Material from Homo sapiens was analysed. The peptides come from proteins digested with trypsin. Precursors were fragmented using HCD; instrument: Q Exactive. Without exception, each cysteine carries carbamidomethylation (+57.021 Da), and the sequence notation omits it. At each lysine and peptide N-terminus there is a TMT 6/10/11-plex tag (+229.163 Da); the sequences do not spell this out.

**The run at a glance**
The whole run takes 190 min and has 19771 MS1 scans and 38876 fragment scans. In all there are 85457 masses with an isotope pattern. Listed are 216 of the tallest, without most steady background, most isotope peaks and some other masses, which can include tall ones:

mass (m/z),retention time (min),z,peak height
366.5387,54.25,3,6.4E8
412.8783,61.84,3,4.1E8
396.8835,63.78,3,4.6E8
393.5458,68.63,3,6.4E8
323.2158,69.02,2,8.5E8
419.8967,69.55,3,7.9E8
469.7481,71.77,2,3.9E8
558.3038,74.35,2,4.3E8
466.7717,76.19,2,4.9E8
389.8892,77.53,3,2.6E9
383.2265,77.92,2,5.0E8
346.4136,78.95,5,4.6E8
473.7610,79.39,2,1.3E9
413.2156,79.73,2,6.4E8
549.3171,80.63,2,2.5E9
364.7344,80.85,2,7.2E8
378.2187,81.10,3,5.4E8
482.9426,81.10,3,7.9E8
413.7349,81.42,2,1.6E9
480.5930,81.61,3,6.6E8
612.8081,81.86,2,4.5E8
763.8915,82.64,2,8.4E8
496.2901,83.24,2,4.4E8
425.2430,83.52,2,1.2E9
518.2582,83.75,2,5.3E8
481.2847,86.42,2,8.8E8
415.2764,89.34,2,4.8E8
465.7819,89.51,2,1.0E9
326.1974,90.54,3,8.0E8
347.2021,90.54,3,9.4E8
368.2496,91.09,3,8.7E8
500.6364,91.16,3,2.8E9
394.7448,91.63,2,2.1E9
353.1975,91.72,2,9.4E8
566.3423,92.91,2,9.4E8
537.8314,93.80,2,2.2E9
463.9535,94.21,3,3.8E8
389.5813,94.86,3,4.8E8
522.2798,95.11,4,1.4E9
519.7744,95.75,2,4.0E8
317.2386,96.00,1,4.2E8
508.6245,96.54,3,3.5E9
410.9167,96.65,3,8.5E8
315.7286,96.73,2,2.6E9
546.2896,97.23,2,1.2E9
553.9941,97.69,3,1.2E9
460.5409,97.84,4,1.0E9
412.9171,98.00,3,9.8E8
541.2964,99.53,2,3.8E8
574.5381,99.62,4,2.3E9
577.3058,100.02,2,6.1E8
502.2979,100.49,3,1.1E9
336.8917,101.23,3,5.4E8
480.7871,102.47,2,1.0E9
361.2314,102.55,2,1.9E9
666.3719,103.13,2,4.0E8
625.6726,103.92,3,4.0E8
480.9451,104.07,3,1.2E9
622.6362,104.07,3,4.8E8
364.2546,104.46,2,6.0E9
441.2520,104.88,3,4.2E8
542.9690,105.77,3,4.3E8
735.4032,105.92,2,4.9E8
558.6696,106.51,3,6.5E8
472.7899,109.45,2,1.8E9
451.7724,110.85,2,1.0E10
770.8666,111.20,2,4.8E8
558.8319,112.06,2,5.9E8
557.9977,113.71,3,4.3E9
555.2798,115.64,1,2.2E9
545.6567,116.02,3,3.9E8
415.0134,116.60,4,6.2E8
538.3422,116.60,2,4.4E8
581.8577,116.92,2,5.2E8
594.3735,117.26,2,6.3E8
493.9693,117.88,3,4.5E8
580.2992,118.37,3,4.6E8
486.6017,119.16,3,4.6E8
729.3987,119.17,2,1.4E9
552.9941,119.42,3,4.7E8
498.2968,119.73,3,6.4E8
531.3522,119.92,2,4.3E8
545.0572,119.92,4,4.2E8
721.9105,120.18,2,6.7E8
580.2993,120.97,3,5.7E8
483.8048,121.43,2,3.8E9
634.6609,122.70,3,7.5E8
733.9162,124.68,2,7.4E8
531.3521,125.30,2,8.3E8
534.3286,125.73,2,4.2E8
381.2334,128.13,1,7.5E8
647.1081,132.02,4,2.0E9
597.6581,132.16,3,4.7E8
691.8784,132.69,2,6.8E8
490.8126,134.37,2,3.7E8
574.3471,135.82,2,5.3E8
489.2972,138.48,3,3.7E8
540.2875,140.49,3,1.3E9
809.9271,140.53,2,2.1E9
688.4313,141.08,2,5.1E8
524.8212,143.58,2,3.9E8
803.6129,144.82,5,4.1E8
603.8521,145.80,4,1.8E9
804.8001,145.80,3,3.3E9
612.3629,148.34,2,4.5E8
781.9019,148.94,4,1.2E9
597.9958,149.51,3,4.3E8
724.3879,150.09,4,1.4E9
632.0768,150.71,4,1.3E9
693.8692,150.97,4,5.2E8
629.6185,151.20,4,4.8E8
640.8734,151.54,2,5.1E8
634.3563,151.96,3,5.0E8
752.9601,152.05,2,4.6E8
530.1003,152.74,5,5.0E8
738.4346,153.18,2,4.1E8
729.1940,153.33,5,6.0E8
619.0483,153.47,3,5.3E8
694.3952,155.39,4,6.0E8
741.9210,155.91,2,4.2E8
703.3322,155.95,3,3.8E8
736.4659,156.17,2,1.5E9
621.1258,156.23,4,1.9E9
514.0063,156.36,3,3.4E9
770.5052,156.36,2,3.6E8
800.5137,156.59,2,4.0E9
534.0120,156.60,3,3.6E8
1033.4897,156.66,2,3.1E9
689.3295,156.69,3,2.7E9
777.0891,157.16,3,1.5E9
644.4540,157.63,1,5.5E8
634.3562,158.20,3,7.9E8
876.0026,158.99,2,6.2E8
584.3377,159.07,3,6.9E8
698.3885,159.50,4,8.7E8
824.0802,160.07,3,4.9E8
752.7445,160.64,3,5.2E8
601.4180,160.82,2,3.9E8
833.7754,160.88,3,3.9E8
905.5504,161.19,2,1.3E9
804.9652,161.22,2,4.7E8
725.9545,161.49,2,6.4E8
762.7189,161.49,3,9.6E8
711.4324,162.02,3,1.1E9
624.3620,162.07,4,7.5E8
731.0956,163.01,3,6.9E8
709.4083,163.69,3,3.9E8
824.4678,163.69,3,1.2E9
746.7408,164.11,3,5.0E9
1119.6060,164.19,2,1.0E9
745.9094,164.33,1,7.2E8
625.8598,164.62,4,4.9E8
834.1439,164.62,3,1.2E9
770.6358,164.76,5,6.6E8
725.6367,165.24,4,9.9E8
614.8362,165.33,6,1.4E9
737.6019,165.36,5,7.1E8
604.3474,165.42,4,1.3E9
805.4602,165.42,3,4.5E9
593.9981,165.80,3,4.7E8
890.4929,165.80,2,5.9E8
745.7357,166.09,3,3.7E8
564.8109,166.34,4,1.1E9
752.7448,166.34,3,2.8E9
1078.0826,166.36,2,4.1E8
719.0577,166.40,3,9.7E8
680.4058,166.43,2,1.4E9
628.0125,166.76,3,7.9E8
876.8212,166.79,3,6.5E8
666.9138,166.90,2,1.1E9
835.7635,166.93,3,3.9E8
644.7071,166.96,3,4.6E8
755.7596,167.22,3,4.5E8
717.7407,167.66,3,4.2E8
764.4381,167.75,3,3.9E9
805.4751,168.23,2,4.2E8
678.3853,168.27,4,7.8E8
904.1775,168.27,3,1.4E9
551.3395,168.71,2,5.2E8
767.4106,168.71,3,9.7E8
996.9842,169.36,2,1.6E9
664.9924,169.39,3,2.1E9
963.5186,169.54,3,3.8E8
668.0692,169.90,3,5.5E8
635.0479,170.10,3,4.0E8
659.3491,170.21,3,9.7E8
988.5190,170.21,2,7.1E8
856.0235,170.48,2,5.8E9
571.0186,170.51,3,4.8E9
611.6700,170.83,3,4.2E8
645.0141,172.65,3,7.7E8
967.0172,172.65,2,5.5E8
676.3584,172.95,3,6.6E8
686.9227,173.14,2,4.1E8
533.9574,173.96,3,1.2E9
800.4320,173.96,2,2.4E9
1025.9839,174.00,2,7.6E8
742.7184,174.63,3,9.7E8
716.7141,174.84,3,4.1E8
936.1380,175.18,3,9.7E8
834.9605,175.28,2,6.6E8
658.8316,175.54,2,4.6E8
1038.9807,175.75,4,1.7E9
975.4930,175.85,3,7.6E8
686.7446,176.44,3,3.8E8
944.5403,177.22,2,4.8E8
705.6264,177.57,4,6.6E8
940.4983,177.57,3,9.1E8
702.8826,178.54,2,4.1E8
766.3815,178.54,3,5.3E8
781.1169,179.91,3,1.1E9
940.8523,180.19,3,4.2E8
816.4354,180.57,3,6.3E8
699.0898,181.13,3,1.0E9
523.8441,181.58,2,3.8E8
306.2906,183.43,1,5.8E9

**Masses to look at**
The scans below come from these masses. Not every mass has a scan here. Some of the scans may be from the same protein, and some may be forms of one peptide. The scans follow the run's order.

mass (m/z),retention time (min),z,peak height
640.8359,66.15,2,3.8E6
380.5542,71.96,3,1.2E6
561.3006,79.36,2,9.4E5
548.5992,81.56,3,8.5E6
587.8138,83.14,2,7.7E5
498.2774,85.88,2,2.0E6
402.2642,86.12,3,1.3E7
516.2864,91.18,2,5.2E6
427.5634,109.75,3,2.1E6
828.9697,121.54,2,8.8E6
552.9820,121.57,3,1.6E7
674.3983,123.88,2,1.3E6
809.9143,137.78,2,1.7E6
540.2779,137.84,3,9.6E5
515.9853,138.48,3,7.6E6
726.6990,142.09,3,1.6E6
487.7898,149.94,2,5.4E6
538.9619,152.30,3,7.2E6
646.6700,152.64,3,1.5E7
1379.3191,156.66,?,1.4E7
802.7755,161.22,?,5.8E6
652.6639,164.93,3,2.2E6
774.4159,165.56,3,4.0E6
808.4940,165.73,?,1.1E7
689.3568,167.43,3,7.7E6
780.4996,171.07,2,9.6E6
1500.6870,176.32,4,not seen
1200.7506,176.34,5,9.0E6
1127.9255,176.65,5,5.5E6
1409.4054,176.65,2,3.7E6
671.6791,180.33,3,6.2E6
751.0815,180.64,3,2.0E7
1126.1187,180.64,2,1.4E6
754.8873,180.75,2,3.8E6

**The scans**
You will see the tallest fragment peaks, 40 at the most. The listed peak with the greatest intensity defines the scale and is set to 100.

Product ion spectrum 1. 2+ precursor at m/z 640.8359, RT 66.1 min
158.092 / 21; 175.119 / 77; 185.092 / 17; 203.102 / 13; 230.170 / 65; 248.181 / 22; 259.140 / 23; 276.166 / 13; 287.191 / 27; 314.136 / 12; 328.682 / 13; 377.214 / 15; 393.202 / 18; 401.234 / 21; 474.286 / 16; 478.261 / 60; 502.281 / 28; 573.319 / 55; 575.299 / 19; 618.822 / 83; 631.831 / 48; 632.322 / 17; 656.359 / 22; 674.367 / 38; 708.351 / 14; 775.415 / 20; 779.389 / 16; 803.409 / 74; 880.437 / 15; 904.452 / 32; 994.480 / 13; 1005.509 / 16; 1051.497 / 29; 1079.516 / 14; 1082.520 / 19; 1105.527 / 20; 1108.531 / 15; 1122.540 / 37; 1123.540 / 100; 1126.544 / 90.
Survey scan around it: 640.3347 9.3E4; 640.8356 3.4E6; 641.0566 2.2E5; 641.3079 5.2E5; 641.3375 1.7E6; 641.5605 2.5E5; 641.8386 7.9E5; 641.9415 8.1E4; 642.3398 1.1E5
Match: GNTATETTTR
Confidence in the match: 0.99
Runners-up: nothing close
From: Smoothelin (SMTN, P53814)
Assigned peaks: 175.119 -> y1; 276.166 -> y2; 377.214 -> y3; 478.261 -> y4; 708.351 -> y6; 779.389 -> y7; 880.437 -> y8; 994.480 -> y9; 287.191 -> b1; 401.234 -> b2; 502.281 -> b3; 573.319 -> b4; 674.367 -> b5; 803.409 -> b6; 904.452 -> b7; 1005.509 -> b8; 158.092 -> y1-NH3; 259.140 -> y2-NH3; 656.359 -> b5-H2O; 474.286 -> a3; 775.415 -> a6; 631.831 -> precursor-H2O^2; 632.322 -> precursor-NH3^2; 185.092 -> int. TT-H2O; 203.102 -> int. TT; 230.170 -> intact tag

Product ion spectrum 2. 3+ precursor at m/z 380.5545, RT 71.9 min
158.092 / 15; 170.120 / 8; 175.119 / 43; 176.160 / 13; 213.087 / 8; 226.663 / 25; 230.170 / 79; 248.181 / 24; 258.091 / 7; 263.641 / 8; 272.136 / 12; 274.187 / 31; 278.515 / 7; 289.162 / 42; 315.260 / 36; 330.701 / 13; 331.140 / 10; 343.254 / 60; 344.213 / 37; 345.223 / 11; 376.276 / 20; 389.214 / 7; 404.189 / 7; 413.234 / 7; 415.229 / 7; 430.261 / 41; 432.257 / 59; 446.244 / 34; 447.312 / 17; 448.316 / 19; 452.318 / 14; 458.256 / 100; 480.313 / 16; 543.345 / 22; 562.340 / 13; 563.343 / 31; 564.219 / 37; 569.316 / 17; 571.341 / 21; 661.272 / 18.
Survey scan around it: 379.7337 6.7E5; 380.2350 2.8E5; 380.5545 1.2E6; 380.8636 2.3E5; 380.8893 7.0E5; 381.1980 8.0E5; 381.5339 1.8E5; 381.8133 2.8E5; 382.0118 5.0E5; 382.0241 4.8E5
Match: NNLHSGIR
Confidence in the match: 0.99
Runners-up: nothing close
From: Probable ATP-dependent RNA helicase DDX60-like (DDX60L, Q5H9U9)
Assigned peaks: 175.119 -> y1; 345.223 -> y3; 432.257 -> y4; 569.316 -> y5; 344.213 -> b1; 458.256 -> b2; 571.341 -> b3; 158.092 -> y1-NH3; 415.229 -> y4-NH3; 389.214 -> b5-H2O^2; 430.261 -> a2; 543.345 -> a3; 230.170 -> intact tag

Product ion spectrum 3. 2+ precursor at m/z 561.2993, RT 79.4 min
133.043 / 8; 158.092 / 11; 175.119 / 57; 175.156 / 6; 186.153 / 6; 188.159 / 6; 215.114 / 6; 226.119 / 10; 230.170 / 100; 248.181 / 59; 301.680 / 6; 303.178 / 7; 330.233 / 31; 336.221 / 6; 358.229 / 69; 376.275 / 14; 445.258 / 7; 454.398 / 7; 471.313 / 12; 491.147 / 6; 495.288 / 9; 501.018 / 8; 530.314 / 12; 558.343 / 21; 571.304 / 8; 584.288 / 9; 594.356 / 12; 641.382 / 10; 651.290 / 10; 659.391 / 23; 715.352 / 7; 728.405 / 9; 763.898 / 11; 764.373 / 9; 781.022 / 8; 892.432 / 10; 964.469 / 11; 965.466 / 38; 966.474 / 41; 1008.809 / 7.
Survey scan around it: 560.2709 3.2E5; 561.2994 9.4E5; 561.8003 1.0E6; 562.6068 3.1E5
Match: QLSTCQR
Confidence in the match: 0.99
Runners-up: nothing close
From: Rho guanine nucleotide exchange factor TIAM1 (TIAM1, Q13009)
Assigned peaks: 175.119 -> y1; 303.178 -> y2; 651.290 -> y5; 764.373 -> y6; 358.229 -> b1; 471.313 -> b2; 558.343 -> b3; 659.391 -> b4; 158.092 -> y1-NH3; 641.382 -> b4-H2O; 330.233 -> a1; 133.043 -> imm. C(cam); 230.170 -> intact tag

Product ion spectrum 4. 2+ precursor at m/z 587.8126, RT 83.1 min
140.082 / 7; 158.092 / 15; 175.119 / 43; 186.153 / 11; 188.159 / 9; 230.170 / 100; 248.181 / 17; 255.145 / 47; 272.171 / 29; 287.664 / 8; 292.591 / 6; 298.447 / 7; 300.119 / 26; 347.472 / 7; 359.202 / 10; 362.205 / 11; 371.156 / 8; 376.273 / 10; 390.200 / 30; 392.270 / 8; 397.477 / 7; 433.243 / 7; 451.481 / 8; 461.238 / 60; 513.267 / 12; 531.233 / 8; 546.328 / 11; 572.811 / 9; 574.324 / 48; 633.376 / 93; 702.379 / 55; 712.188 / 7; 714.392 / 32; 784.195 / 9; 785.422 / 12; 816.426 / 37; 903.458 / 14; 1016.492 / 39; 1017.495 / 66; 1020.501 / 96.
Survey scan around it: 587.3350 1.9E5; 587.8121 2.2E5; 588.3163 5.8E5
Match: CALQNSPR
Confidence in the match: 0.99
Runners-up: nothing close
From: Terminal uridylyltransferase 4 (TUT4, Q5TAX3)
Assigned peaks: 175.119 -> y1; 272.171 -> y2; 359.202 -> y3; 714.392 -> y6; 785.422 -> y7; 390.200 -> b1; 461.238 -> b2; 574.324 -> b3; 702.379 -> b4; 816.426 -> b5; 903.458 -> b6; 158.092 -> y1-NH3; 255.145 -> y2-NH3; 362.205 -> a1; 433.243 -> a2; 546.328 -> a3; 230.170 -> intact tag

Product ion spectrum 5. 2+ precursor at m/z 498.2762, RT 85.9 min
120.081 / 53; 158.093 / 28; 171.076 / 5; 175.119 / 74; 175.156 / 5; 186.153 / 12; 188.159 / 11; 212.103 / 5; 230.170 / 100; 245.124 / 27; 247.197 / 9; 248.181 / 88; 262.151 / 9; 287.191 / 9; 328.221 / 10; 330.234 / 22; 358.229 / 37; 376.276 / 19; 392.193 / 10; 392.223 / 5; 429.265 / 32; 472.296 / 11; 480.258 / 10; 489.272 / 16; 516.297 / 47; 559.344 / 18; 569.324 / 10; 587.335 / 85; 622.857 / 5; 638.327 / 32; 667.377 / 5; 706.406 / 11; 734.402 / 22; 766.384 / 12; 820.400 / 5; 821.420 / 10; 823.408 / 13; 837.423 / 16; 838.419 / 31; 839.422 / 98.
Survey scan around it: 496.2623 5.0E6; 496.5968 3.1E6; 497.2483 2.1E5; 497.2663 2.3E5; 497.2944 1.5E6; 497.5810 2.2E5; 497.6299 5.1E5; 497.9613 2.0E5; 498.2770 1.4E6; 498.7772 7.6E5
Match: QASAFSR
Confidence in the match: 0.99
Runners-up: nothing close
From: Transforming growth factor-beta-induced protein ig-h3 (TGFBI, Q15582)
Assigned peaks: 175.119 -> y1; 262.151 -> y2; 480.258 -> y4; 638.327 -> y6; 358.229 -> b1; 429.265 -> b2; 516.297 -> b3; 587.335 -> b4; 734.402 -> b5; 158.093 -> y1-NH3; 245.124 -> y2-NH3; 392.193 -> y3-NH3; 569.324 -> b4-H2O; 330.234 -> a1; 559.344 -> a4; 706.406 -> a5; 489.272 -> precursor-H2O^2; 120.081 -> imm. F; 230.170 -> intact tag

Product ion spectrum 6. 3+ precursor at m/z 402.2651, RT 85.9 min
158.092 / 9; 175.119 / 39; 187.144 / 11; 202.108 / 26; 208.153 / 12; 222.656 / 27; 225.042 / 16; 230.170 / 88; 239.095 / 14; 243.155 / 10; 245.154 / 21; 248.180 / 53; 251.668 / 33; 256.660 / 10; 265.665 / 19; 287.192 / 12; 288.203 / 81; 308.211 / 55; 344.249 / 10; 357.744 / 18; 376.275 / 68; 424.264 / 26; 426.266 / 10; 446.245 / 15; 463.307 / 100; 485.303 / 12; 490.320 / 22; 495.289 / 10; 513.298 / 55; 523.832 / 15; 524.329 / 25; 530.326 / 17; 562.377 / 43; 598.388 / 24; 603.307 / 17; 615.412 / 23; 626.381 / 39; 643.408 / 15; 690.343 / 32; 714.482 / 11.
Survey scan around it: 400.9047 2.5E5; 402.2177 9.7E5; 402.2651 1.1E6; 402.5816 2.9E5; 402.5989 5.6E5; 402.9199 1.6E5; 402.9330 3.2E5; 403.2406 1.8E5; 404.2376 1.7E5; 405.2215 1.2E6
Match: RGSIVSK
Confidence in the match: 0.95
Runners-up: nothing close
From: Phosphoribosyl pyrophosphate synthase-associated protein 2 (PRPSAP2, O60256)
Assigned peaks: 376.275 -> y1; 463.307 -> y2; 562.377 -> y3; 530.326 -> b3; 265.665 -> b3^2; 643.408 -> b4; 426.266 -> b2-NH3; 513.298 -> b3-NH3; 256.660 -> b3-H2O^2; 626.381 -> b4-NH3; 615.412 -> a4; 230.170 -> intact tag

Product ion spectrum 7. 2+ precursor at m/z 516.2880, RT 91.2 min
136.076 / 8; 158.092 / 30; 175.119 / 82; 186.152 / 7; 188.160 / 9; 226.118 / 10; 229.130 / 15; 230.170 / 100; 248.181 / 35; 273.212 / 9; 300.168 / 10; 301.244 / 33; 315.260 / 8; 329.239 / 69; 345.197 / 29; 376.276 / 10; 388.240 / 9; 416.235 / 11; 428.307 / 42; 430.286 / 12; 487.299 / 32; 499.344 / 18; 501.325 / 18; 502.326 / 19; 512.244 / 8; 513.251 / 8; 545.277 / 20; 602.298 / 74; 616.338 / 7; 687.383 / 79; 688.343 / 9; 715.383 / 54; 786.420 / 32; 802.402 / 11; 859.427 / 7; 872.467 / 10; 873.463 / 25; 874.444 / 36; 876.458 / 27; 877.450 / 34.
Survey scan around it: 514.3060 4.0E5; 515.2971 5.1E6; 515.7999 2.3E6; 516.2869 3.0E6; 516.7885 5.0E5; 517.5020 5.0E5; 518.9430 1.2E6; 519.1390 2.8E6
Match: DAEGLAAR
Confidence in the match: 0.99
Runners-up: nothing close
From: Integrator complex subunit 4 (INTS4, Q96HW7)
Assigned peaks: 175.119 -> y1; 487.299 -> y5; 616.338 -> y6; 687.383 -> y7; 345.197 -> b1; 416.235 -> b2; 545.277 -> b3; 602.298 -> b4; 715.383 -> b5; 786.420 -> b6; 158.092 -> y1-NH3; 229.130 -> y2-NH3; 300.168 -> y3-NH3; 388.240 -> a2; 230.170 -> intact tag

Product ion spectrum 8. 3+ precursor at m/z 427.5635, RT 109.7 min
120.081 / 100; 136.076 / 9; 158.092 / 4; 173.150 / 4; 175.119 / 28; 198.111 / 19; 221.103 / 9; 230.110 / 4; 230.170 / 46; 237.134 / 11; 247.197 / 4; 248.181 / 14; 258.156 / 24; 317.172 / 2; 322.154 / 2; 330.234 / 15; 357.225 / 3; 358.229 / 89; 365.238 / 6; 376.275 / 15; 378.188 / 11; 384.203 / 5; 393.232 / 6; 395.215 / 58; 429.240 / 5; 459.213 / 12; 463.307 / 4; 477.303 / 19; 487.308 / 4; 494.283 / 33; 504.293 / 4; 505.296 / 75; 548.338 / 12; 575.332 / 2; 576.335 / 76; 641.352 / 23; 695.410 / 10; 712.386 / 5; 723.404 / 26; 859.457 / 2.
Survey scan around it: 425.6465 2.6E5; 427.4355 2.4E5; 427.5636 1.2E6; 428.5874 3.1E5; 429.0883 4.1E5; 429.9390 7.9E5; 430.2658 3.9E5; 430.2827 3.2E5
Match: QFAFVHM[+15.9949]R
Confidence in the match: 0.99
Runners-up: nothing close
From: RNA-binding protein 14 (RBM14, Q96PK6)
Assigned peaks: 175.119 -> y1; 322.154 -> y2; 459.213 -> y3; 230.110 -> y3^2; 358.229 -> b1; 505.296 -> b2; 576.335 -> b3; 723.404 -> b4; 158.092 -> y1-NH3; 258.156 -> y2-CH4SO; 395.215 -> y3-CH4SO; 198.111 -> y3-CH4SO^2; 494.283 -> y4-CH4SO; 641.352 -> y5-CH4SO; 712.386 -> y6-CH4SO; 859.457 -> y7-CH4SO; 330.234 -> a1; 477.303 -> a2; 548.338 -> a3; 695.410 -> a4; 237.134 -> int. VH; 384.203 -> int. FVH; 120.081 -> imm. F; 230.170 -> intact tag

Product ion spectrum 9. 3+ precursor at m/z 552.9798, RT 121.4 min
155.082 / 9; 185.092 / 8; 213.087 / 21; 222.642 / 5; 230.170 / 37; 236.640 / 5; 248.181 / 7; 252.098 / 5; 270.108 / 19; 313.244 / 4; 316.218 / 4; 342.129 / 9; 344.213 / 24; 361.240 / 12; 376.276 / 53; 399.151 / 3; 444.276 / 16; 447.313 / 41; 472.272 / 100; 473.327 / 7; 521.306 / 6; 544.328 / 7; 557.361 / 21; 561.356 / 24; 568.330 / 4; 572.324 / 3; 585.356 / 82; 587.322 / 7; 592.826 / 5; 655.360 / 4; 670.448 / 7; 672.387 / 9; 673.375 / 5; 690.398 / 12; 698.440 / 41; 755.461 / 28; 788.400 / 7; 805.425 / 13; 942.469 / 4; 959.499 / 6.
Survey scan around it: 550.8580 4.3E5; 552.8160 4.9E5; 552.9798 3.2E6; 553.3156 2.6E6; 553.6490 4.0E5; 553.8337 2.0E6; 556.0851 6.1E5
Match: NQLLGPDENAK
Confidence in the match: 0.99
Runners-up: nothing close
From: Tyrosine-protein phosphatase non-receptor type 6 (PTPN6, P29350)
Assigned peaks: 376.276 -> y1; 447.313 -> y2; 561.356 -> y3; 690.398 -> y4; 805.425 -> y5; 959.499 -> y7; 344.213 -> b1; 472.272 -> b2; 585.356 -> b3; 698.440 -> b4; 755.461 -> b5; 544.328 -> y3-NH3; 672.387 -> y4-H2O; 673.375 -> y4-NH3; 788.400 -> y5-NH3; 942.469 -> y7-NH3; 568.330 -> b3-NH3; 316.218 -> a1; 444.276 -> a2; 557.361 -> a3; 670.448 -> a4; 155.082 -> int. GP; 185.092 -> int. PD-CO; 213.087 -> int. PD; 270.108 -> int. GPD; 342.129 -> int. PDE; 399.151 -> int. GPDE; 230.170 -> intact tag

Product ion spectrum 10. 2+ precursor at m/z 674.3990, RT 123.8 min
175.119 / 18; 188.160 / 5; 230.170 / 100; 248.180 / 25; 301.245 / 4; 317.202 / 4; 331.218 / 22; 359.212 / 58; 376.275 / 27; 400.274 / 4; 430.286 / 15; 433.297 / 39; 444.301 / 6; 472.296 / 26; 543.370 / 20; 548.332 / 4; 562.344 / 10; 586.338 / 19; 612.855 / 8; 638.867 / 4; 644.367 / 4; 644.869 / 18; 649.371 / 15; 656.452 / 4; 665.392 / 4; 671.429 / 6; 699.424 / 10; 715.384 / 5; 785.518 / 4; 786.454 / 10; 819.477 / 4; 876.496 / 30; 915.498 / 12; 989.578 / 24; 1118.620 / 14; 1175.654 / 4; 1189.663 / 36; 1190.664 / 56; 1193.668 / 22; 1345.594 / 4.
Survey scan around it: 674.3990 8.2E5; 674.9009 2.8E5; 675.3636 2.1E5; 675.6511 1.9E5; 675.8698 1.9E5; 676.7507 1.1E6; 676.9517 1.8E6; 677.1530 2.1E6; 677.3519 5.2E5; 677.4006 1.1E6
Match: ELGGLSEGK
Confidence in the match: 0.99
Runners-up: nothing close
From: Prostaglandin reductase 3 (PTGR3, Q8N4Q0)
Assigned peaks: 376.275 -> y1; 433.297 -> y2; 562.344 -> y3; 649.371 -> y4; 819.477 -> y6; 876.496 -> y7; 989.578 -> y8; 359.212 -> b1; 472.296 -> b2; 586.338 -> b4; 699.424 -> b5; 786.454 -> b6; 915.498 -> b7; 331.218 -> a1; 444.301 -> a2; 671.429 -> a5; 665.392 -> precursor-H2O^2; 230.170 -> intact tag

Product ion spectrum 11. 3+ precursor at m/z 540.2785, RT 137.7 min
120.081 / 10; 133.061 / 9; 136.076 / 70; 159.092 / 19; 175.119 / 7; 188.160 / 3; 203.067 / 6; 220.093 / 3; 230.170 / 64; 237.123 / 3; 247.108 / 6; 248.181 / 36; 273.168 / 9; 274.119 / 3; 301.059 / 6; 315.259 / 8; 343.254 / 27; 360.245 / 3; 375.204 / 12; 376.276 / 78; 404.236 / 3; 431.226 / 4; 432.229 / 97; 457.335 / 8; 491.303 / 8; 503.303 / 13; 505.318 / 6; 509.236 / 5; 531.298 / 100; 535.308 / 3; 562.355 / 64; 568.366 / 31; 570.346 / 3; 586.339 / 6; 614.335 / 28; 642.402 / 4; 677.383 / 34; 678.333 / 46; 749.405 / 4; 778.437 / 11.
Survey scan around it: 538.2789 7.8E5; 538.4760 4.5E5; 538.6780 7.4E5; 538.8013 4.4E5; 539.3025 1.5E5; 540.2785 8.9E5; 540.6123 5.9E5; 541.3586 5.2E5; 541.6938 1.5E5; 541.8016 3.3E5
Match: SDVM[+15.9949]YTDWK
Confidence in the match: 0.99
Runners-up: nothing close
From: Alpha-1-acid glycoprotein 2 (ORM2, P19652)
Assigned peaks: 376.276 -> y1; 562.355 -> y2; 677.383 -> y3; 778.437 -> y4; 432.229 -> b2; 531.298 -> b3; 678.333 -> b4; 273.168 -> y2-NH3^2; 614.335 -> b4-CH4SO; 404.236 -> a2; 503.303 -> a3; 136.076 -> imm. Y; 159.092 -> imm. W; 230.170 -> intact tag

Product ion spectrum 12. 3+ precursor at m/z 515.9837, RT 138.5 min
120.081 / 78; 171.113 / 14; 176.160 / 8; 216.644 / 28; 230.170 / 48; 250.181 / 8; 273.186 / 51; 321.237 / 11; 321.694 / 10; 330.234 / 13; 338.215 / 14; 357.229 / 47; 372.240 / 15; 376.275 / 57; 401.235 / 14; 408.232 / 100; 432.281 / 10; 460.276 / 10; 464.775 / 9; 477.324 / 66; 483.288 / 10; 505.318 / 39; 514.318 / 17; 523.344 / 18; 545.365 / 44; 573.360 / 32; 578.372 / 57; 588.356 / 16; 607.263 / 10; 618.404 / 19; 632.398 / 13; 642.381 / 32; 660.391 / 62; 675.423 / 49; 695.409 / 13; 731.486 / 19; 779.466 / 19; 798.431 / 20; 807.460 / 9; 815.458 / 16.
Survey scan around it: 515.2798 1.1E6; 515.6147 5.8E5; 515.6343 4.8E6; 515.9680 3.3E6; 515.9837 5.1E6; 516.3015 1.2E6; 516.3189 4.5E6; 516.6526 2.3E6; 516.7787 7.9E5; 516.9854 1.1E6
Match: RNLSDLLEK
Confidence in the match: 0.99
Runners-up: nothing close
From: Protein O-glucosyltransferase 3 (POGLUT3, Q7Z4H8)
Assigned peaks: 376.275 -> y1; 505.318 -> y2; 618.404 -> y3; 731.486 -> y4; 815.458 -> b5; 408.232 -> b5^2; 464.775 -> b6^2; 483.288 -> b2-NH3; 798.431 -> b5-NH3; 230.170 -> intact tag

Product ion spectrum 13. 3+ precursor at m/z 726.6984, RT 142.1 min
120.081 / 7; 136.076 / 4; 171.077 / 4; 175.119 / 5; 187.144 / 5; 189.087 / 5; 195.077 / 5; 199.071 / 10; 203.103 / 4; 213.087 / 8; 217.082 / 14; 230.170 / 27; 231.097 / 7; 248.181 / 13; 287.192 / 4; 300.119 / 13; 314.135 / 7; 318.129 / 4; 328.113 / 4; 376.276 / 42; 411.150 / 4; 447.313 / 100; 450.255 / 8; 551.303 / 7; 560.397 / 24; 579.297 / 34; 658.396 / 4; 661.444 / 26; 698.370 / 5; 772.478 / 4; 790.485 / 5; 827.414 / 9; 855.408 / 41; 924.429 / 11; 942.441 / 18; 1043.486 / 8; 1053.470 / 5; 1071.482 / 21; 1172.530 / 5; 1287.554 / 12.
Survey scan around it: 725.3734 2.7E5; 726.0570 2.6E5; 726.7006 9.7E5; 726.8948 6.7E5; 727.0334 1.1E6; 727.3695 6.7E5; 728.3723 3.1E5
Match: GYEFESETDTETIAK
Confidence in the match: 0.99
Runners-up: nothing close
From: Glutamine--fructose-6-phosphate aminotransferase [isomerizing] 2 (GFPT2, O94808)
Assigned peaks: 376.276 -> y1; 447.313 -> y2; 560.397 -> y3; 661.444 -> y4; 790.485 -> y5; 287.192 -> b1; 450.255 -> b2; 579.297 -> b3; 855.408 -> b5; 942.441 -> b6; 1071.482 -> b7; 1172.530 -> b8; 1287.554 -> b9; 772.478 -> y5-H2O; 924.429 -> b6-H2O; 1053.470 -> b7-H2O; 551.303 -> a3; 827.414 -> a5; 1043.486 -> a7; 189.087 -> int. ES-CO; 199.071 -> int. ES-H2O; 203.103 -> int. ET-CO; 213.087 -> int. ET-H2O; 217.082 -> int. ES; 231.097 -> int. ET; 300.119 -> int. SET-H2O; 318.129 -> int. SET; 120.081 -> imm. F; 136.076 -> imm. Y; 230.170 -> intact tag

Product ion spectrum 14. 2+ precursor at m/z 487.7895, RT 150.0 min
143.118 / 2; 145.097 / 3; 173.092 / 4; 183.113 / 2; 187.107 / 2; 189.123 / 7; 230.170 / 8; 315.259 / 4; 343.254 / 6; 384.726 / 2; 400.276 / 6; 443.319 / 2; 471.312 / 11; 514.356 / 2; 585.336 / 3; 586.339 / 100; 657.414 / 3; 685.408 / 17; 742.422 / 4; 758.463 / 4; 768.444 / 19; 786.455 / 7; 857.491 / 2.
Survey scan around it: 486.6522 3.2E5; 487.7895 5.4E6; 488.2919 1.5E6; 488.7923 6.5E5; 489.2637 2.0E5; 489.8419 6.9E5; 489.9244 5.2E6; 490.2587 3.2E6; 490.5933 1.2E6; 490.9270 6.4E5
Match: LGADVTAV
Confidence in the match: 0.99
Runners-up: nothing close
From: Dihydrolipoyl dehydrogenase, mitochondrial (DLD, P09622)
Assigned peaks: 189.123 -> y2; 343.254 -> b1; 400.276 -> b2; 471.312 -> b3; 586.339 -> b4; 685.408 -> b5; 786.455 -> b6; 857.491 -> b7; 768.444 -> b6-H2O; 315.259 -> a1; 443.319 -> a3; 657.414 -> a5; 758.463 -> a6; 145.097 -> int. TA-CO; 173.092 -> int. TA; 230.170 -> intact tag

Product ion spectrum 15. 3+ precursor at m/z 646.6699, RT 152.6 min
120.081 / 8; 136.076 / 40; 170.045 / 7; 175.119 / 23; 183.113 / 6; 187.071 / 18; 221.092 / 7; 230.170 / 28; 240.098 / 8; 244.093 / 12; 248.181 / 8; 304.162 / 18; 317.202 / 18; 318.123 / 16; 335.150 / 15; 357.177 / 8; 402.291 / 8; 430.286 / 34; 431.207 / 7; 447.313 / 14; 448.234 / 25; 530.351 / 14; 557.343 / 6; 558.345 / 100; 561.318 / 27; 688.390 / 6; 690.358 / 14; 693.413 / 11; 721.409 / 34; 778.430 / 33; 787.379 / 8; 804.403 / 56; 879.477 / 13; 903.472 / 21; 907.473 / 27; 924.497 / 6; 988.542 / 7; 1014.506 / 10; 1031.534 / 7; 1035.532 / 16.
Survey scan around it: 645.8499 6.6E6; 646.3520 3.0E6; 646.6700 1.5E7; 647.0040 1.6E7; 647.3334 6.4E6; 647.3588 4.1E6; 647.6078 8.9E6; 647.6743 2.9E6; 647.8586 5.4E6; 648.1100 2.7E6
Match: SLQYGEQVNEILCR
Confidence in the match: 0.99
Runners-up: nothing close
From: DnaJ homolog subfamily C member 13 (DNAJC13, O75165)
Assigned peaks: 175.119 -> y1; 335.150 -> y2; 448.234 -> y3; 561.318 -> y4; 690.358 -> y5; 804.403 -> y6; 903.472 -> y7; 1031.534 -> y8; 317.202 -> b1; 430.286 -> b2; 558.345 -> b3; 721.409 -> b4; 778.430 -> b5; 907.473 -> b6; 1035.532 -> b7; 318.123 -> y2-NH3; 431.207 -> y3-NH3; 787.379 -> y6-NH3; 1014.506 -> y8-NH3; 402.291 -> a2; 530.351 -> a3; 693.413 -> a4; 879.477 -> a6; 187.071 -> int. GE; 221.092 -> int. YG; 244.093 -> int. NE; 357.177 -> int. EQV; 136.076 -> imm. Y; 230.170 -> intact tag

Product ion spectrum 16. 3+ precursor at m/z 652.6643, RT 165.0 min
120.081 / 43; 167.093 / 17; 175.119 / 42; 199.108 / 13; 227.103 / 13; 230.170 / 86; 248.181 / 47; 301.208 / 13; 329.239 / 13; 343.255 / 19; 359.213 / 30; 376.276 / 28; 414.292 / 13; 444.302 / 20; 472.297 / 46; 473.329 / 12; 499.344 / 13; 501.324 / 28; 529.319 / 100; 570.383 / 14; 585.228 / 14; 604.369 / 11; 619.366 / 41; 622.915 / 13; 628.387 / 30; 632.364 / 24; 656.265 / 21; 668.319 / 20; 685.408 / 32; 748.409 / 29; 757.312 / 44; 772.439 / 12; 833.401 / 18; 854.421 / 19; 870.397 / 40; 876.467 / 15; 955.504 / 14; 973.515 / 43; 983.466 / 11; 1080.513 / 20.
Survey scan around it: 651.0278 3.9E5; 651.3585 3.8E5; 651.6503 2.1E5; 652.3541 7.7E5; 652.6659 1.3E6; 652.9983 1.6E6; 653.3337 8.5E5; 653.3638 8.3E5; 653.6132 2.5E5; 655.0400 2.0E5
Match: EIFEQPESVFNTMR
Confidence in the match: 0.99
Runners-up: nothing close
From: Glutamine--fructose-6-phosphate aminotransferase [isomerizing] 2 (GFPT2, O94808)
Assigned peaks: 175.119 -> y1; 668.319 -> y5; 854.421 -> y7; 983.466 -> y8; 1080.513 -> y9; 359.213 -> b1; 472.297 -> b2; 619.366 -> b3; 748.409 -> b4; 876.467 -> b5; 973.515 -> b6; 955.504 -> b6-H2O; 444.302 -> a2; 120.081 -> imm. F; 230.170 -> intact tag

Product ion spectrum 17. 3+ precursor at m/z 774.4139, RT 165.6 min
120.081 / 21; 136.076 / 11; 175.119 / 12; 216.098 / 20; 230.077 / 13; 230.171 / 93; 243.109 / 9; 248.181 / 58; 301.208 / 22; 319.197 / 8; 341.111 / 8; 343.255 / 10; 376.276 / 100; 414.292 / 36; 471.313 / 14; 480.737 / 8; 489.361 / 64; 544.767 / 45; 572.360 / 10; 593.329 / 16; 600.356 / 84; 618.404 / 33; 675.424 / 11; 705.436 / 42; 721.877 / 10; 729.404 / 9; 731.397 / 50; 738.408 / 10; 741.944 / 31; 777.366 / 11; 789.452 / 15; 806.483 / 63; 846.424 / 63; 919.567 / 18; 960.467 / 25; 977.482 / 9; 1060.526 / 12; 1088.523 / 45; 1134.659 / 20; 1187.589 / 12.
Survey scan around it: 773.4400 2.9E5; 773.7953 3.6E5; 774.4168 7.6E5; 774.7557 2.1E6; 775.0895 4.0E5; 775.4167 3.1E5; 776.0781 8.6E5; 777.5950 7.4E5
Match: AIGEMDNQVSQLTSELK
Confidence in the match: 0.90
Runners-up: nothing close
From: Collectin-11 (COLEC11, Q9BWP8)
Assigned peaks: 376.276 -> y1; 489.361 -> y2; 618.404 -> y3; 705.436 -> y4; 806.483 -> y5; 919.567 -> y6; 1134.659 -> y8; 301.208 -> b1; 414.292 -> b2; 471.313 -> b3; 600.356 -> b4; 731.397 -> b5; 846.424 -> b6; 960.467 -> b7; 1088.523 -> b8; 1187.589 -> b9; 789.452 -> y5-NH3; 572.360 -> a4; 1060.526 -> a8; 216.098 -> int. SQ; 230.077 -> int. DN; 243.109 -> int. NQ; 230.171 -> intact tag

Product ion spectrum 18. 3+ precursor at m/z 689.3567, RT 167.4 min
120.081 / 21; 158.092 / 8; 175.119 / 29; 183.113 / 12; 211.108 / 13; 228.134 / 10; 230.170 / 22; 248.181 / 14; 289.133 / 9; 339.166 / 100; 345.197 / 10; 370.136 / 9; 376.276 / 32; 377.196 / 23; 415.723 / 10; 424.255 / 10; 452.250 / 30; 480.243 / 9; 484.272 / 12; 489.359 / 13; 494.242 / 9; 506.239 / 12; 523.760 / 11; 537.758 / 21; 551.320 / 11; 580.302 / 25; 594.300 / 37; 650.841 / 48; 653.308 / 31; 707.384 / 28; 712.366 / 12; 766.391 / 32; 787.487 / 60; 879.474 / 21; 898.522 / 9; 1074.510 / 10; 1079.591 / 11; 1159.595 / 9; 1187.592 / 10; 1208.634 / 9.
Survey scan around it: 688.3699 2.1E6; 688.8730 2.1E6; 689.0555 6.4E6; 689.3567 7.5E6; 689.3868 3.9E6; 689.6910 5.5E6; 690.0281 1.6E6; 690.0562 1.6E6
Match: DRPMEESLLLFEAMR
Confidence in the match: 0.99
Runners-up: nothing close
From: Glutamine--tRNA ligase (QARS1, P47897)
Assigned peaks: 175.119 -> y1; 377.196 -> y3; 506.239 -> y4; 653.308 -> y5; 766.391 -> y6; 879.474 -> y7; 1079.591 -> y9; 1208.634 -> y10; 345.197 -> b1; 494.242 -> b6^2; 1074.510 -> b7; 537.758 -> b7^2; 1187.592 -> b8; 594.300 -> b8^2; 650.841 -> b9^2; 707.384 -> b10^2; 158.092 -> y1-NH3; 289.133 -> y2-NH3; 484.272 -> b2-NH3; 712.366 -> b4-NH3; 1159.595 -> a8; 120.081 -> imm. F; 230.170 -> intact tag

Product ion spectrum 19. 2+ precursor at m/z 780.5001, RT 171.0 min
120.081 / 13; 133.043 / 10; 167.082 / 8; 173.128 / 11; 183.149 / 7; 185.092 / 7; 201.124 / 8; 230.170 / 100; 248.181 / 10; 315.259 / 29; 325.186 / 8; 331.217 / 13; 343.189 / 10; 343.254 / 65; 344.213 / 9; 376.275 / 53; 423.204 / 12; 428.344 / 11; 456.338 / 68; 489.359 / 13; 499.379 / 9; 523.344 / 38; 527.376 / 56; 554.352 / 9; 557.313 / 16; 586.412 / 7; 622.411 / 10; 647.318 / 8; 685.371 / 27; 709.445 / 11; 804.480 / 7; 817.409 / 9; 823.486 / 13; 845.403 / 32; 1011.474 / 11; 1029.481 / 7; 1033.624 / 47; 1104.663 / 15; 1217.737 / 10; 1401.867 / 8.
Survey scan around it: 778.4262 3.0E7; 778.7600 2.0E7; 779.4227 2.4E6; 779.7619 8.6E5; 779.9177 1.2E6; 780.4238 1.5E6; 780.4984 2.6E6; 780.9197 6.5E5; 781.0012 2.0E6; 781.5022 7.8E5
Match: LLAPLNSVFK
Confidence in the match: 0.99
Runners-up: nothing close
From: Transforming growth factor-beta-induced protein ig-h3 (TGFBI, Q15582)
Assigned peaks: 376.275 -> y1; 523.344 -> y2; 622.411 -> y3; 709.445 -> y4; 823.486 -> y5; 1033.624 -> y7; 1104.663 -> y8; 1217.737 -> y9; 343.254 -> b1; 456.338 -> b2; 527.376 -> b3; 315.259 -> a1; 428.344 -> a2; 499.379 -> a3; 325.186 -> int. PLN; 120.081 -> imm. F; 230.170 -> intact tag

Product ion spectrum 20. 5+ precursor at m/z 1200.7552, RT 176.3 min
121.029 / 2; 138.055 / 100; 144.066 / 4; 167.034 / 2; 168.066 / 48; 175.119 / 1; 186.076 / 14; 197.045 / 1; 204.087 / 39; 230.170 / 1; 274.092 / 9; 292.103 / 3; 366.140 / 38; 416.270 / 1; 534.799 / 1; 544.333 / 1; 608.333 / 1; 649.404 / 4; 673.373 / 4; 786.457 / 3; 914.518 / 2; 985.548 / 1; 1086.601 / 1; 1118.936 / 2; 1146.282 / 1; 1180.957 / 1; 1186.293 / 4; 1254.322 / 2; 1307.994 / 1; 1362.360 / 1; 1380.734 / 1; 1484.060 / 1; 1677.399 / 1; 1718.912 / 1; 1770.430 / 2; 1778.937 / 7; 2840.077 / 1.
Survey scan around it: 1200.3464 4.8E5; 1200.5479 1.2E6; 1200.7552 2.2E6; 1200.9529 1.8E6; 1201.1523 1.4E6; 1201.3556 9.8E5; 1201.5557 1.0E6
Match: SVQEIQATFFYFTPN[+2643.9414]KTEDTIFLR as its M+2 isotope
Confidence in the match: 0.90
Runners-up: nothing close
From: Alpha-1-acid glycoprotein 2 (ORM2, P19652) (or a close relative)
Assigned peaks: 175.119 -> y1; 649.404 -> y5; 416.270 -> b2; 544.333 -> b3; 673.373 -> b4; 786.457 -> b5; 914.518 -> b6; 985.548 -> b7; 1086.601 -> b8; 1380.734 -> b10; 138.055 -> HexNAc fragment oxonium; 144.066 -> HexNAc fragment oxonium; 168.066 -> HexNAc-2H2O oxonium; 186.076 -> HexNAc-H2O oxonium; 204.087 -> HexNAc oxonium; 274.092 -> NeuAc-H2O oxonium; 292.103 -> NeuAc oxonium; 366.140 -> HexHexNAc oxonium; 1186.293 -> Y1^3; 1307.994 -> Y3^3; 1677.399 -> Y0^2; 1778.937 -> Y1^2; 230.170 -> intact tag

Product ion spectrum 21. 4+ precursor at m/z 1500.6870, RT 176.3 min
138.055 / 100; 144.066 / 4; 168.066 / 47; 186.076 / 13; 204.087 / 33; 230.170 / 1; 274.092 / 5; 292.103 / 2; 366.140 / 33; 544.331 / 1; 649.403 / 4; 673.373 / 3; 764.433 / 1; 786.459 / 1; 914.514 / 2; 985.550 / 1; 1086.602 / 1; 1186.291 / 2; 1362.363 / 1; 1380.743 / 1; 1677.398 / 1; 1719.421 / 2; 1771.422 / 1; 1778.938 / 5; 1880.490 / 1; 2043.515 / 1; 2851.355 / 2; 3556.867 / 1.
Match: SVQEIQATFFYFTPN[+2643.9414]KTEDTIFLR as its M+2 isotope
Confidence in the match: 0.90
Runners-up: nothing close
From: Alpha-1-acid glycoprotein 2 (ORM2, P19652) (or a close relative)
Assigned peaks: 649.403 -> y5; 764.433 -> y6; 544.331 -> b3; 673.373 -> b4; 786.459 -> b5; 914.514 -> b6; 985.550 -> b7; 1086.602 -> b8; 1380.743 -> b10; 138.055 -> HexNAc fragment oxonium; 144.066 -> HexNAc fragment oxonium; 168.066 -> HexNAc-2H2O oxonium; 186.076 -> HexNAc-H2O oxonium; 204.087 -> HexNAc oxonium; 274.092 -> NeuAc-H2O oxonium; 292.103 -> NeuAc oxonium; 366.140 -> HexHexNAc oxonium; 1186.291 -> Y1^3; 1677.398 -> Y0^2; 1778.938 -> Y1^2; 1880.490 -> Y2^2; 3556.867 -> Y1; 230.170 -> intact tag

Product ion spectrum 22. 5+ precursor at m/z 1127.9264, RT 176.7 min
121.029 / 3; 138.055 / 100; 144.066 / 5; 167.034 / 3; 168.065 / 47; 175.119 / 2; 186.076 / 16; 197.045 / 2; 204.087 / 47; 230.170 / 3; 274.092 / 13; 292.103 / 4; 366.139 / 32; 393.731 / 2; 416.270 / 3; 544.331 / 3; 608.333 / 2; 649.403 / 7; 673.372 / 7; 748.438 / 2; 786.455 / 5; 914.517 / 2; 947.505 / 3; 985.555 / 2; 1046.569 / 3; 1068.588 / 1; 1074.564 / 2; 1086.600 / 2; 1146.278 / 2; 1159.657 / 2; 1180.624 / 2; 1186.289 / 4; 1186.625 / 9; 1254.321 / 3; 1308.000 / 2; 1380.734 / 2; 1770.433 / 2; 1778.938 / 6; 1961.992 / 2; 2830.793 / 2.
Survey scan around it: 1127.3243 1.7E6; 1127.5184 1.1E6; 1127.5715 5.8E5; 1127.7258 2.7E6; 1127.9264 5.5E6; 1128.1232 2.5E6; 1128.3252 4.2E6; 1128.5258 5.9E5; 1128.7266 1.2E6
Match: SVQEIQATFFYFTPNKTEDTIFLR, glycosylated (about 2280 Da of glycan, composition uncertain), taking the precursor as the M+2 isotope peak
Confidence in the match: 0.90
Runners-up: nothing close
From: Alpha-1-acid glycoprotein 2 (ORM2, P19652) (or a close relative)
Assigned peaks: 175.119 -> y1; 649.403 -> y5; 416.270 -> b2; 544.331 -> b3; 673.372 -> b4; 786.455 -> b5; 914.517 -> b6; 985.555 -> b7; 1086.600 -> b8; 1380.734 -> b10; 1068.588 -> b8-H2O; 138.055 -> HexNAc fragment oxonium; 144.066 -> HexNAc fragment oxonium; 168.065 -> HexNAc-2H2O oxonium; 186.076 -> HexNAc-H2O oxonium; 204.087 -> HexNAc oxonium; 366.139 -> HexHexNAc oxonium; 1186.289 -> Y1^3; 1308.000 -> Y3^3; 1778.938 -> Y1^2; 230.170 -> intact tag; 1186.625 -> Y1^3 isotope

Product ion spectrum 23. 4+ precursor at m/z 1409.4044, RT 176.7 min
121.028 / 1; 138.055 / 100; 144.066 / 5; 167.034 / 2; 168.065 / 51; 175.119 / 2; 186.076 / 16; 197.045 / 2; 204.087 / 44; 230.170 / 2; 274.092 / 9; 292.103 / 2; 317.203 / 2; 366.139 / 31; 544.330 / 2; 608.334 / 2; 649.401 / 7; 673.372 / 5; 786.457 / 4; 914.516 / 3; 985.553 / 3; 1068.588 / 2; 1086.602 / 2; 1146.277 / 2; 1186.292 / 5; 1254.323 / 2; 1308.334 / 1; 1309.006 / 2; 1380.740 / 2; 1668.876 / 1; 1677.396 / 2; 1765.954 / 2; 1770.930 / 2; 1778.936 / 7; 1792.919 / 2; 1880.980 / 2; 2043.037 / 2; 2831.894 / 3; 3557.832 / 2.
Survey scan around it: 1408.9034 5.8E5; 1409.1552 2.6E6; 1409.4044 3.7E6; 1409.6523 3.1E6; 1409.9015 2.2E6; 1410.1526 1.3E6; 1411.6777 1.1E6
Match: SVQEIQATFFYFTPN[+2278.8092]KTEDTIFLR as its M+2 isotope
Confidence in the match: 0.90
Runners-up: nothing close
From: Alpha-1-acid glycoprotein 2 (ORM2, P19652) (or a close relative)
Assigned peaks: 175.119 -> y1; 649.401 -> y5; 317.203 -> b1; 544.330 -> b3; 673.372 -> b4; 786.457 -> b5; 914.516 -> b6; 985.553 -> b7; 1086.602 -> b8; 1380.740 -> b10; 1068.588 -> b8-H2O; 138.055 -> HexNAc fragment oxonium; 144.066 -> HexNAc fragment oxonium; 168.065 -> HexNAc-2H2O oxonium; 186.076 -> HexNAc-H2O oxonium; 204.087 -> HexNAc oxonium; 274.092 -> NeuAc-H2O oxonium; 292.103 -> NeuAc oxonium; 366.139 -> HexHexNAc oxonium; 1186.292 -> Y1^3; 1677.396 -> Y0^2; 1778.936 -> Y1^2; 230.170 -> intact tag

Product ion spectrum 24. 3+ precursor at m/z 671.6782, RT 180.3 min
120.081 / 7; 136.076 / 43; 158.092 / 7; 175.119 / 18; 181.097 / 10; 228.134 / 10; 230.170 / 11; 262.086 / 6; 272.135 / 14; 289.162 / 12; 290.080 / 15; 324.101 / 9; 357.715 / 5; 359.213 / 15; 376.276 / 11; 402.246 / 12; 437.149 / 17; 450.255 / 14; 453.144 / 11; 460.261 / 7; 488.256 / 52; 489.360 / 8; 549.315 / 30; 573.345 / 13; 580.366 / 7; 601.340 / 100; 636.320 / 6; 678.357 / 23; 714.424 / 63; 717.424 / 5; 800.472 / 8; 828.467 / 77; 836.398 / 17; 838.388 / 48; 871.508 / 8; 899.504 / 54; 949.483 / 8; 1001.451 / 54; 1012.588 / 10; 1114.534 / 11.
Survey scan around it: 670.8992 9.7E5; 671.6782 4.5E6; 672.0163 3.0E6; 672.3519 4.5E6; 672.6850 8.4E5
Match: EELLNALYCEFINR
Confidence in the match: 0.90
Runners-up: nothing close
From: Transcription elongation factor SPT6 (SUPT6H, Q7KZ85)
Assigned peaks: 175.119 -> y1; 289.162 -> y2; 402.246 -> y3; 549.315 -> y4; 678.357 -> y5; 838.388 -> y6; 1001.451 -> y7; 1114.534 -> y8; 359.213 -> b1; 488.256 -> b2; 601.340 -> b3; 714.424 -> b4; 828.467 -> b5; 899.504 -> b6; 1012.588 -> b7; 158.092 -> y1-NH3; 272.135 -> y2-NH3; 460.261 -> a2; 573.345 -> a3; 800.472 -> a5; 871.508 -> a6; 228.134 -> int. LN; 262.086 -> int. CE-CO; 290.080 -> int. CE; 324.101 -> int. YC; 437.149 -> int. CEF; 453.144 -> int. YCE; 120.081 -> imm. F; 136.076 -> imm. Y; 230.170 -> intact tag

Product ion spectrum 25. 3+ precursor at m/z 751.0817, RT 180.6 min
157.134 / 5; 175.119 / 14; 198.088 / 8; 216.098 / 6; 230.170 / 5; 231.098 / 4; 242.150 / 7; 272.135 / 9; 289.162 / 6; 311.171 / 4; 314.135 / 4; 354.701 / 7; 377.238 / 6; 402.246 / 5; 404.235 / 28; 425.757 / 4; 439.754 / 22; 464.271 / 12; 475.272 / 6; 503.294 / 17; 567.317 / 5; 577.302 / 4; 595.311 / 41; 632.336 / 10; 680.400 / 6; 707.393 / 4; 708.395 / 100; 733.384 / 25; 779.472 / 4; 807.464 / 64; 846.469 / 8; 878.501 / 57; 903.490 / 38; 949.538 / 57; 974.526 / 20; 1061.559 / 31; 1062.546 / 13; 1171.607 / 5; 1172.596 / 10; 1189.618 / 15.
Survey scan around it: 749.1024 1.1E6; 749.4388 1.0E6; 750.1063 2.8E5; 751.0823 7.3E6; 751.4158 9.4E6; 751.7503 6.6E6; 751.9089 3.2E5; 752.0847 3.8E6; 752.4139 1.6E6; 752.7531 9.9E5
Match: FSMLVAAIQSAGLTETLNR
Confidence in the match: 0.99
Runners-up: nothing close
From: Transforming growth factor-beta-induced protein ig-h3 (TGFBI, Q15582)
Assigned peaks: 175.119 -> y1; 289.162 -> y2; 402.246 -> y3; 503.294 -> y4; 632.336 -> y5; 733.384 -> y6; 846.469 -> y7; 903.490 -> y8; 974.526 -> y9; 1061.559 -> y10; 1189.618 -> y11; 377.238 -> b1; 464.271 -> b2; 595.311 -> b3; 708.395 -> b4; 807.464 -> b5; 878.501 -> b6; 949.538 -> b7; 272.135 -> y2-NH3; 1171.607 -> y11-H2O; 1172.596 -> y11-NH3; 577.302 -> b3-H2O; 567.317 -> a3; 680.400 -> a4; 779.472 -> a5; 198.088 -> int. QS-H2O; 216.098 -> int. QS; 231.098 -> int. TE; 242.150 -> int. IQ; 230.170 -> intact tag

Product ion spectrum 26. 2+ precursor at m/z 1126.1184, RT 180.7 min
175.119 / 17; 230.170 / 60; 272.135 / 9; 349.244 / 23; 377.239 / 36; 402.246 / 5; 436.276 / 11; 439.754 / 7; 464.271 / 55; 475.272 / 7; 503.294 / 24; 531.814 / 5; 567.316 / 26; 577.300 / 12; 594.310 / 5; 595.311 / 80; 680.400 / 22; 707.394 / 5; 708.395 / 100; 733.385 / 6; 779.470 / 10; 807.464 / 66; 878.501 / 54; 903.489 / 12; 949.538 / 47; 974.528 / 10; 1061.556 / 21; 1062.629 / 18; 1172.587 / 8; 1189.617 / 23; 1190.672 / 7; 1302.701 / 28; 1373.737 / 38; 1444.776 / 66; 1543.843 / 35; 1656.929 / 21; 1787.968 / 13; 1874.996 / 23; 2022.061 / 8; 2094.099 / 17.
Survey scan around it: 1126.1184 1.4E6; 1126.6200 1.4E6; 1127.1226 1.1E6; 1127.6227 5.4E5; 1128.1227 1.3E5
The same neutral mass as scan 25, at another charge and at about the same time. Shared peaks include scan 25's y1, y3, y4, y6, y8, y9, y10 and y11.
Match: FSMLVAAIQSAGLTETLNR
Confidence in the match: 0.99
Runners-up: nothing close
From: Transforming growth factor-beta-induced protein ig-h3 (TGFBI, Q15582)
Assigned peaks: 175.119 -> y1; 402.246 -> y3; 503.294 -> y4; 733.385 -> y6; 903.489 -> y8; 974.528 -> y9; 1061.556 -> y10; 1189.617 -> y11; 1302.701 -> y12; 1373.737 -> y13; 1444.776 -> y14; 1543.843 -> y15; 1656.929 -> y16; 1787.968 -> y17; 1874.996 -> y18; 377.239 -> b1; 464.271 -> b2; 595.311 -> b3; 708.395 -> b4; 807.464 -> b5; 878.501 -> b6; 949.538 -> b7; 1062.629 -> b8; 1190.672 -> b9; 272.135 -> y2-NH3; 1172.587 -> y11-NH3; 577.300 -> b3-H2O; 349.244 -> a1; 436.276 -> a2; 567.316 -> a3; 680.400 -> a4; 779.470 -> a5; 230.170 -> intact tag

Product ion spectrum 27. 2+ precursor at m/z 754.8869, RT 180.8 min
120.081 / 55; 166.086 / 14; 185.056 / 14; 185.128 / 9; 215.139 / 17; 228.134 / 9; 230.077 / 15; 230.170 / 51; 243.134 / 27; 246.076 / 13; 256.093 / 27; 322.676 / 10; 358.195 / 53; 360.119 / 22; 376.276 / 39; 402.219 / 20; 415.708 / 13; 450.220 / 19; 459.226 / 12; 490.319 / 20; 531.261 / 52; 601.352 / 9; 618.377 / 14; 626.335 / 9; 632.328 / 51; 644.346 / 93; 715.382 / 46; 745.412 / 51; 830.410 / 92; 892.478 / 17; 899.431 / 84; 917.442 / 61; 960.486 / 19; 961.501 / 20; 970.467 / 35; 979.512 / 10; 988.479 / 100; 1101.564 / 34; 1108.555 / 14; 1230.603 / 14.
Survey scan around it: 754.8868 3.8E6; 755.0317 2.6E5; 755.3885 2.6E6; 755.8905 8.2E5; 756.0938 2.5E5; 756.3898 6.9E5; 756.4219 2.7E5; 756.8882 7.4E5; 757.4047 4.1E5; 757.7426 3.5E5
Match: GDELADSALEIF
Confidence in the match: 0.99
Runners-up: nothing close
From: Transforming growth factor-beta-induced protein ig-h3 (TGFBI, Q15582)
Assigned peaks: 166.086 -> y1; 402.219 -> b2; 531.261 -> b3; 644.346 -> b4; 715.382 -> b5; 830.410 -> b6; 917.442 -> b7; 988.479 -> b8; 1101.564 -> b9; 1230.603 -> b10; 626.335 -> b4-H2O; 899.431 -> b7-H2O; 970.467 -> b8-H2O; 960.486 -> a8; 185.128 -> int. LA; 215.139 -> int. EL-CO; 243.134 -> int. EL; 120.081 -> imm. F; 230.170 -> intact tag

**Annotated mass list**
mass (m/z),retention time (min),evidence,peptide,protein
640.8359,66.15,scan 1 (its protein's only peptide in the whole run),GNTATETTTR,SMTN (rests on one peptide)
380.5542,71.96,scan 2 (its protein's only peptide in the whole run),NNLHSGIR,DDX60L (rests on one peptide)
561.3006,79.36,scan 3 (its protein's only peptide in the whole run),QLSTCQR,TIAM1 (rests on one peptide)
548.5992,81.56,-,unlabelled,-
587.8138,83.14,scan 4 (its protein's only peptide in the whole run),CALQNSPR,TUT4 (rests on one peptide)
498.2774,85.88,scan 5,QASAFSR,TGFBI
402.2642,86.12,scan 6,RGSIVSK,PRPSAP2
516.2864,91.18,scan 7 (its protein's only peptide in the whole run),DAEGLAAR,INTS4 (rests on one peptide)
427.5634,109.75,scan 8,QFAFVHM[+15.9949]R,RBM14
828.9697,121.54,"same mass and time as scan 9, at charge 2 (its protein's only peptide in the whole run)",NQLLGPDENAK,PTPN6 (rests on one peptide)
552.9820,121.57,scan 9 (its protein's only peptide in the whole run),NQLLGPDENAK,PTPN6 (rests on one peptide)
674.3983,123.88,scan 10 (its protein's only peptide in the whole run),ELGGLSEGK,PTGR3 (rests on one peptide)
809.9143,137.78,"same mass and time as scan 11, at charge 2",SDVM[+15.9949]YTDWK,ORM2
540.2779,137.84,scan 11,SDVM[+15.9949]YTDWK,ORM2
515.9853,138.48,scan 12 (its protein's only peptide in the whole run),RNLSDLLEK,POGLUT3 (rests on one peptide)
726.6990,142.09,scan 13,GYEFESETDTETIAK,GFPT2
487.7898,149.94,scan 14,LGADVTAV,DLD
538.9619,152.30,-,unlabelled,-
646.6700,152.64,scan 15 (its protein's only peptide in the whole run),SLQYGEQVNEILCR,DNAJC13 (rests on one peptide)
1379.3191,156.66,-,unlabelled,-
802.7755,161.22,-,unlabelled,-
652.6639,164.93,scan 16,EIFEQPESVFNTMR,GFPT2
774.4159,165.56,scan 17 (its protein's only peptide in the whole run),AIGEMDNQVSQLTSELK,COLEC11 (rests on one peptide)
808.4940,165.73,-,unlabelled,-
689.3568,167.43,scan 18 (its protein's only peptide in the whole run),DRPMEESLLLFEAMR,QARS1 (rests on one peptide)
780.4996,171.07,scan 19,LLAPLNSVFK,TGFBI
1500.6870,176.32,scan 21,SVQEIQATFFYFTPN[+2643.9414]KTEDTIFLR as its M+2 isotope,ORM2 (or a close relative)
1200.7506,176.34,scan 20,SVQEIQATFFYFTPN[+2643.9414]KTEDTIFLR as its M+2 isotope,ORM2 (or a close relative)
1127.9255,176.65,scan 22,"SVQEIQATFFYFTPNKTEDTIFLR, glycosylated (about 2280 Da of glycan, composition uncertain), taking the precursor as the M+2 isotope peak",ORM2 (or a close relative)
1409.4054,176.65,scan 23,SVQEIQATFFYFTPN[+2278.8092]KTEDTIFLR as its M+2 isotope,ORM2 (or a close relative)
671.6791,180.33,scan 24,EELLNALYCEFINR,SUPT6H
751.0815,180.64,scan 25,FSMLVAAIQSAGLTETLNR,TGFBI
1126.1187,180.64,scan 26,FSMLVAAIQSAGLTETLNR,TGFBI
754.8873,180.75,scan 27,GDELADSALEIF,TGFBI

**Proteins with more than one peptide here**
- Scans 5, 19, 25, 26 and 27: 4 peptides of Transforming growth factor-beta-induced protein ig-h3 (TGFBI, Q15582). These scans cover residues 412-421, 515-533, 643-654 and 656-662 of its 683 residues.
- Scans 11, 20, 21, 22 and 23: 2 peptides of Alpha-1-acid glycoprotein 2 (ORM2, P19652). These scans cover residues 58-81 and 171-179 of its 201 residues. 1 of the peptides could also come from a close relative.
- Scans 13 and 16: 2 peptides of Glutamine--fructose-6-phosphate aminotransferase [isomerizing] 2 (GFPT2, O94808). These scans cover residues 137-151 and 329-342 of its 682 residues.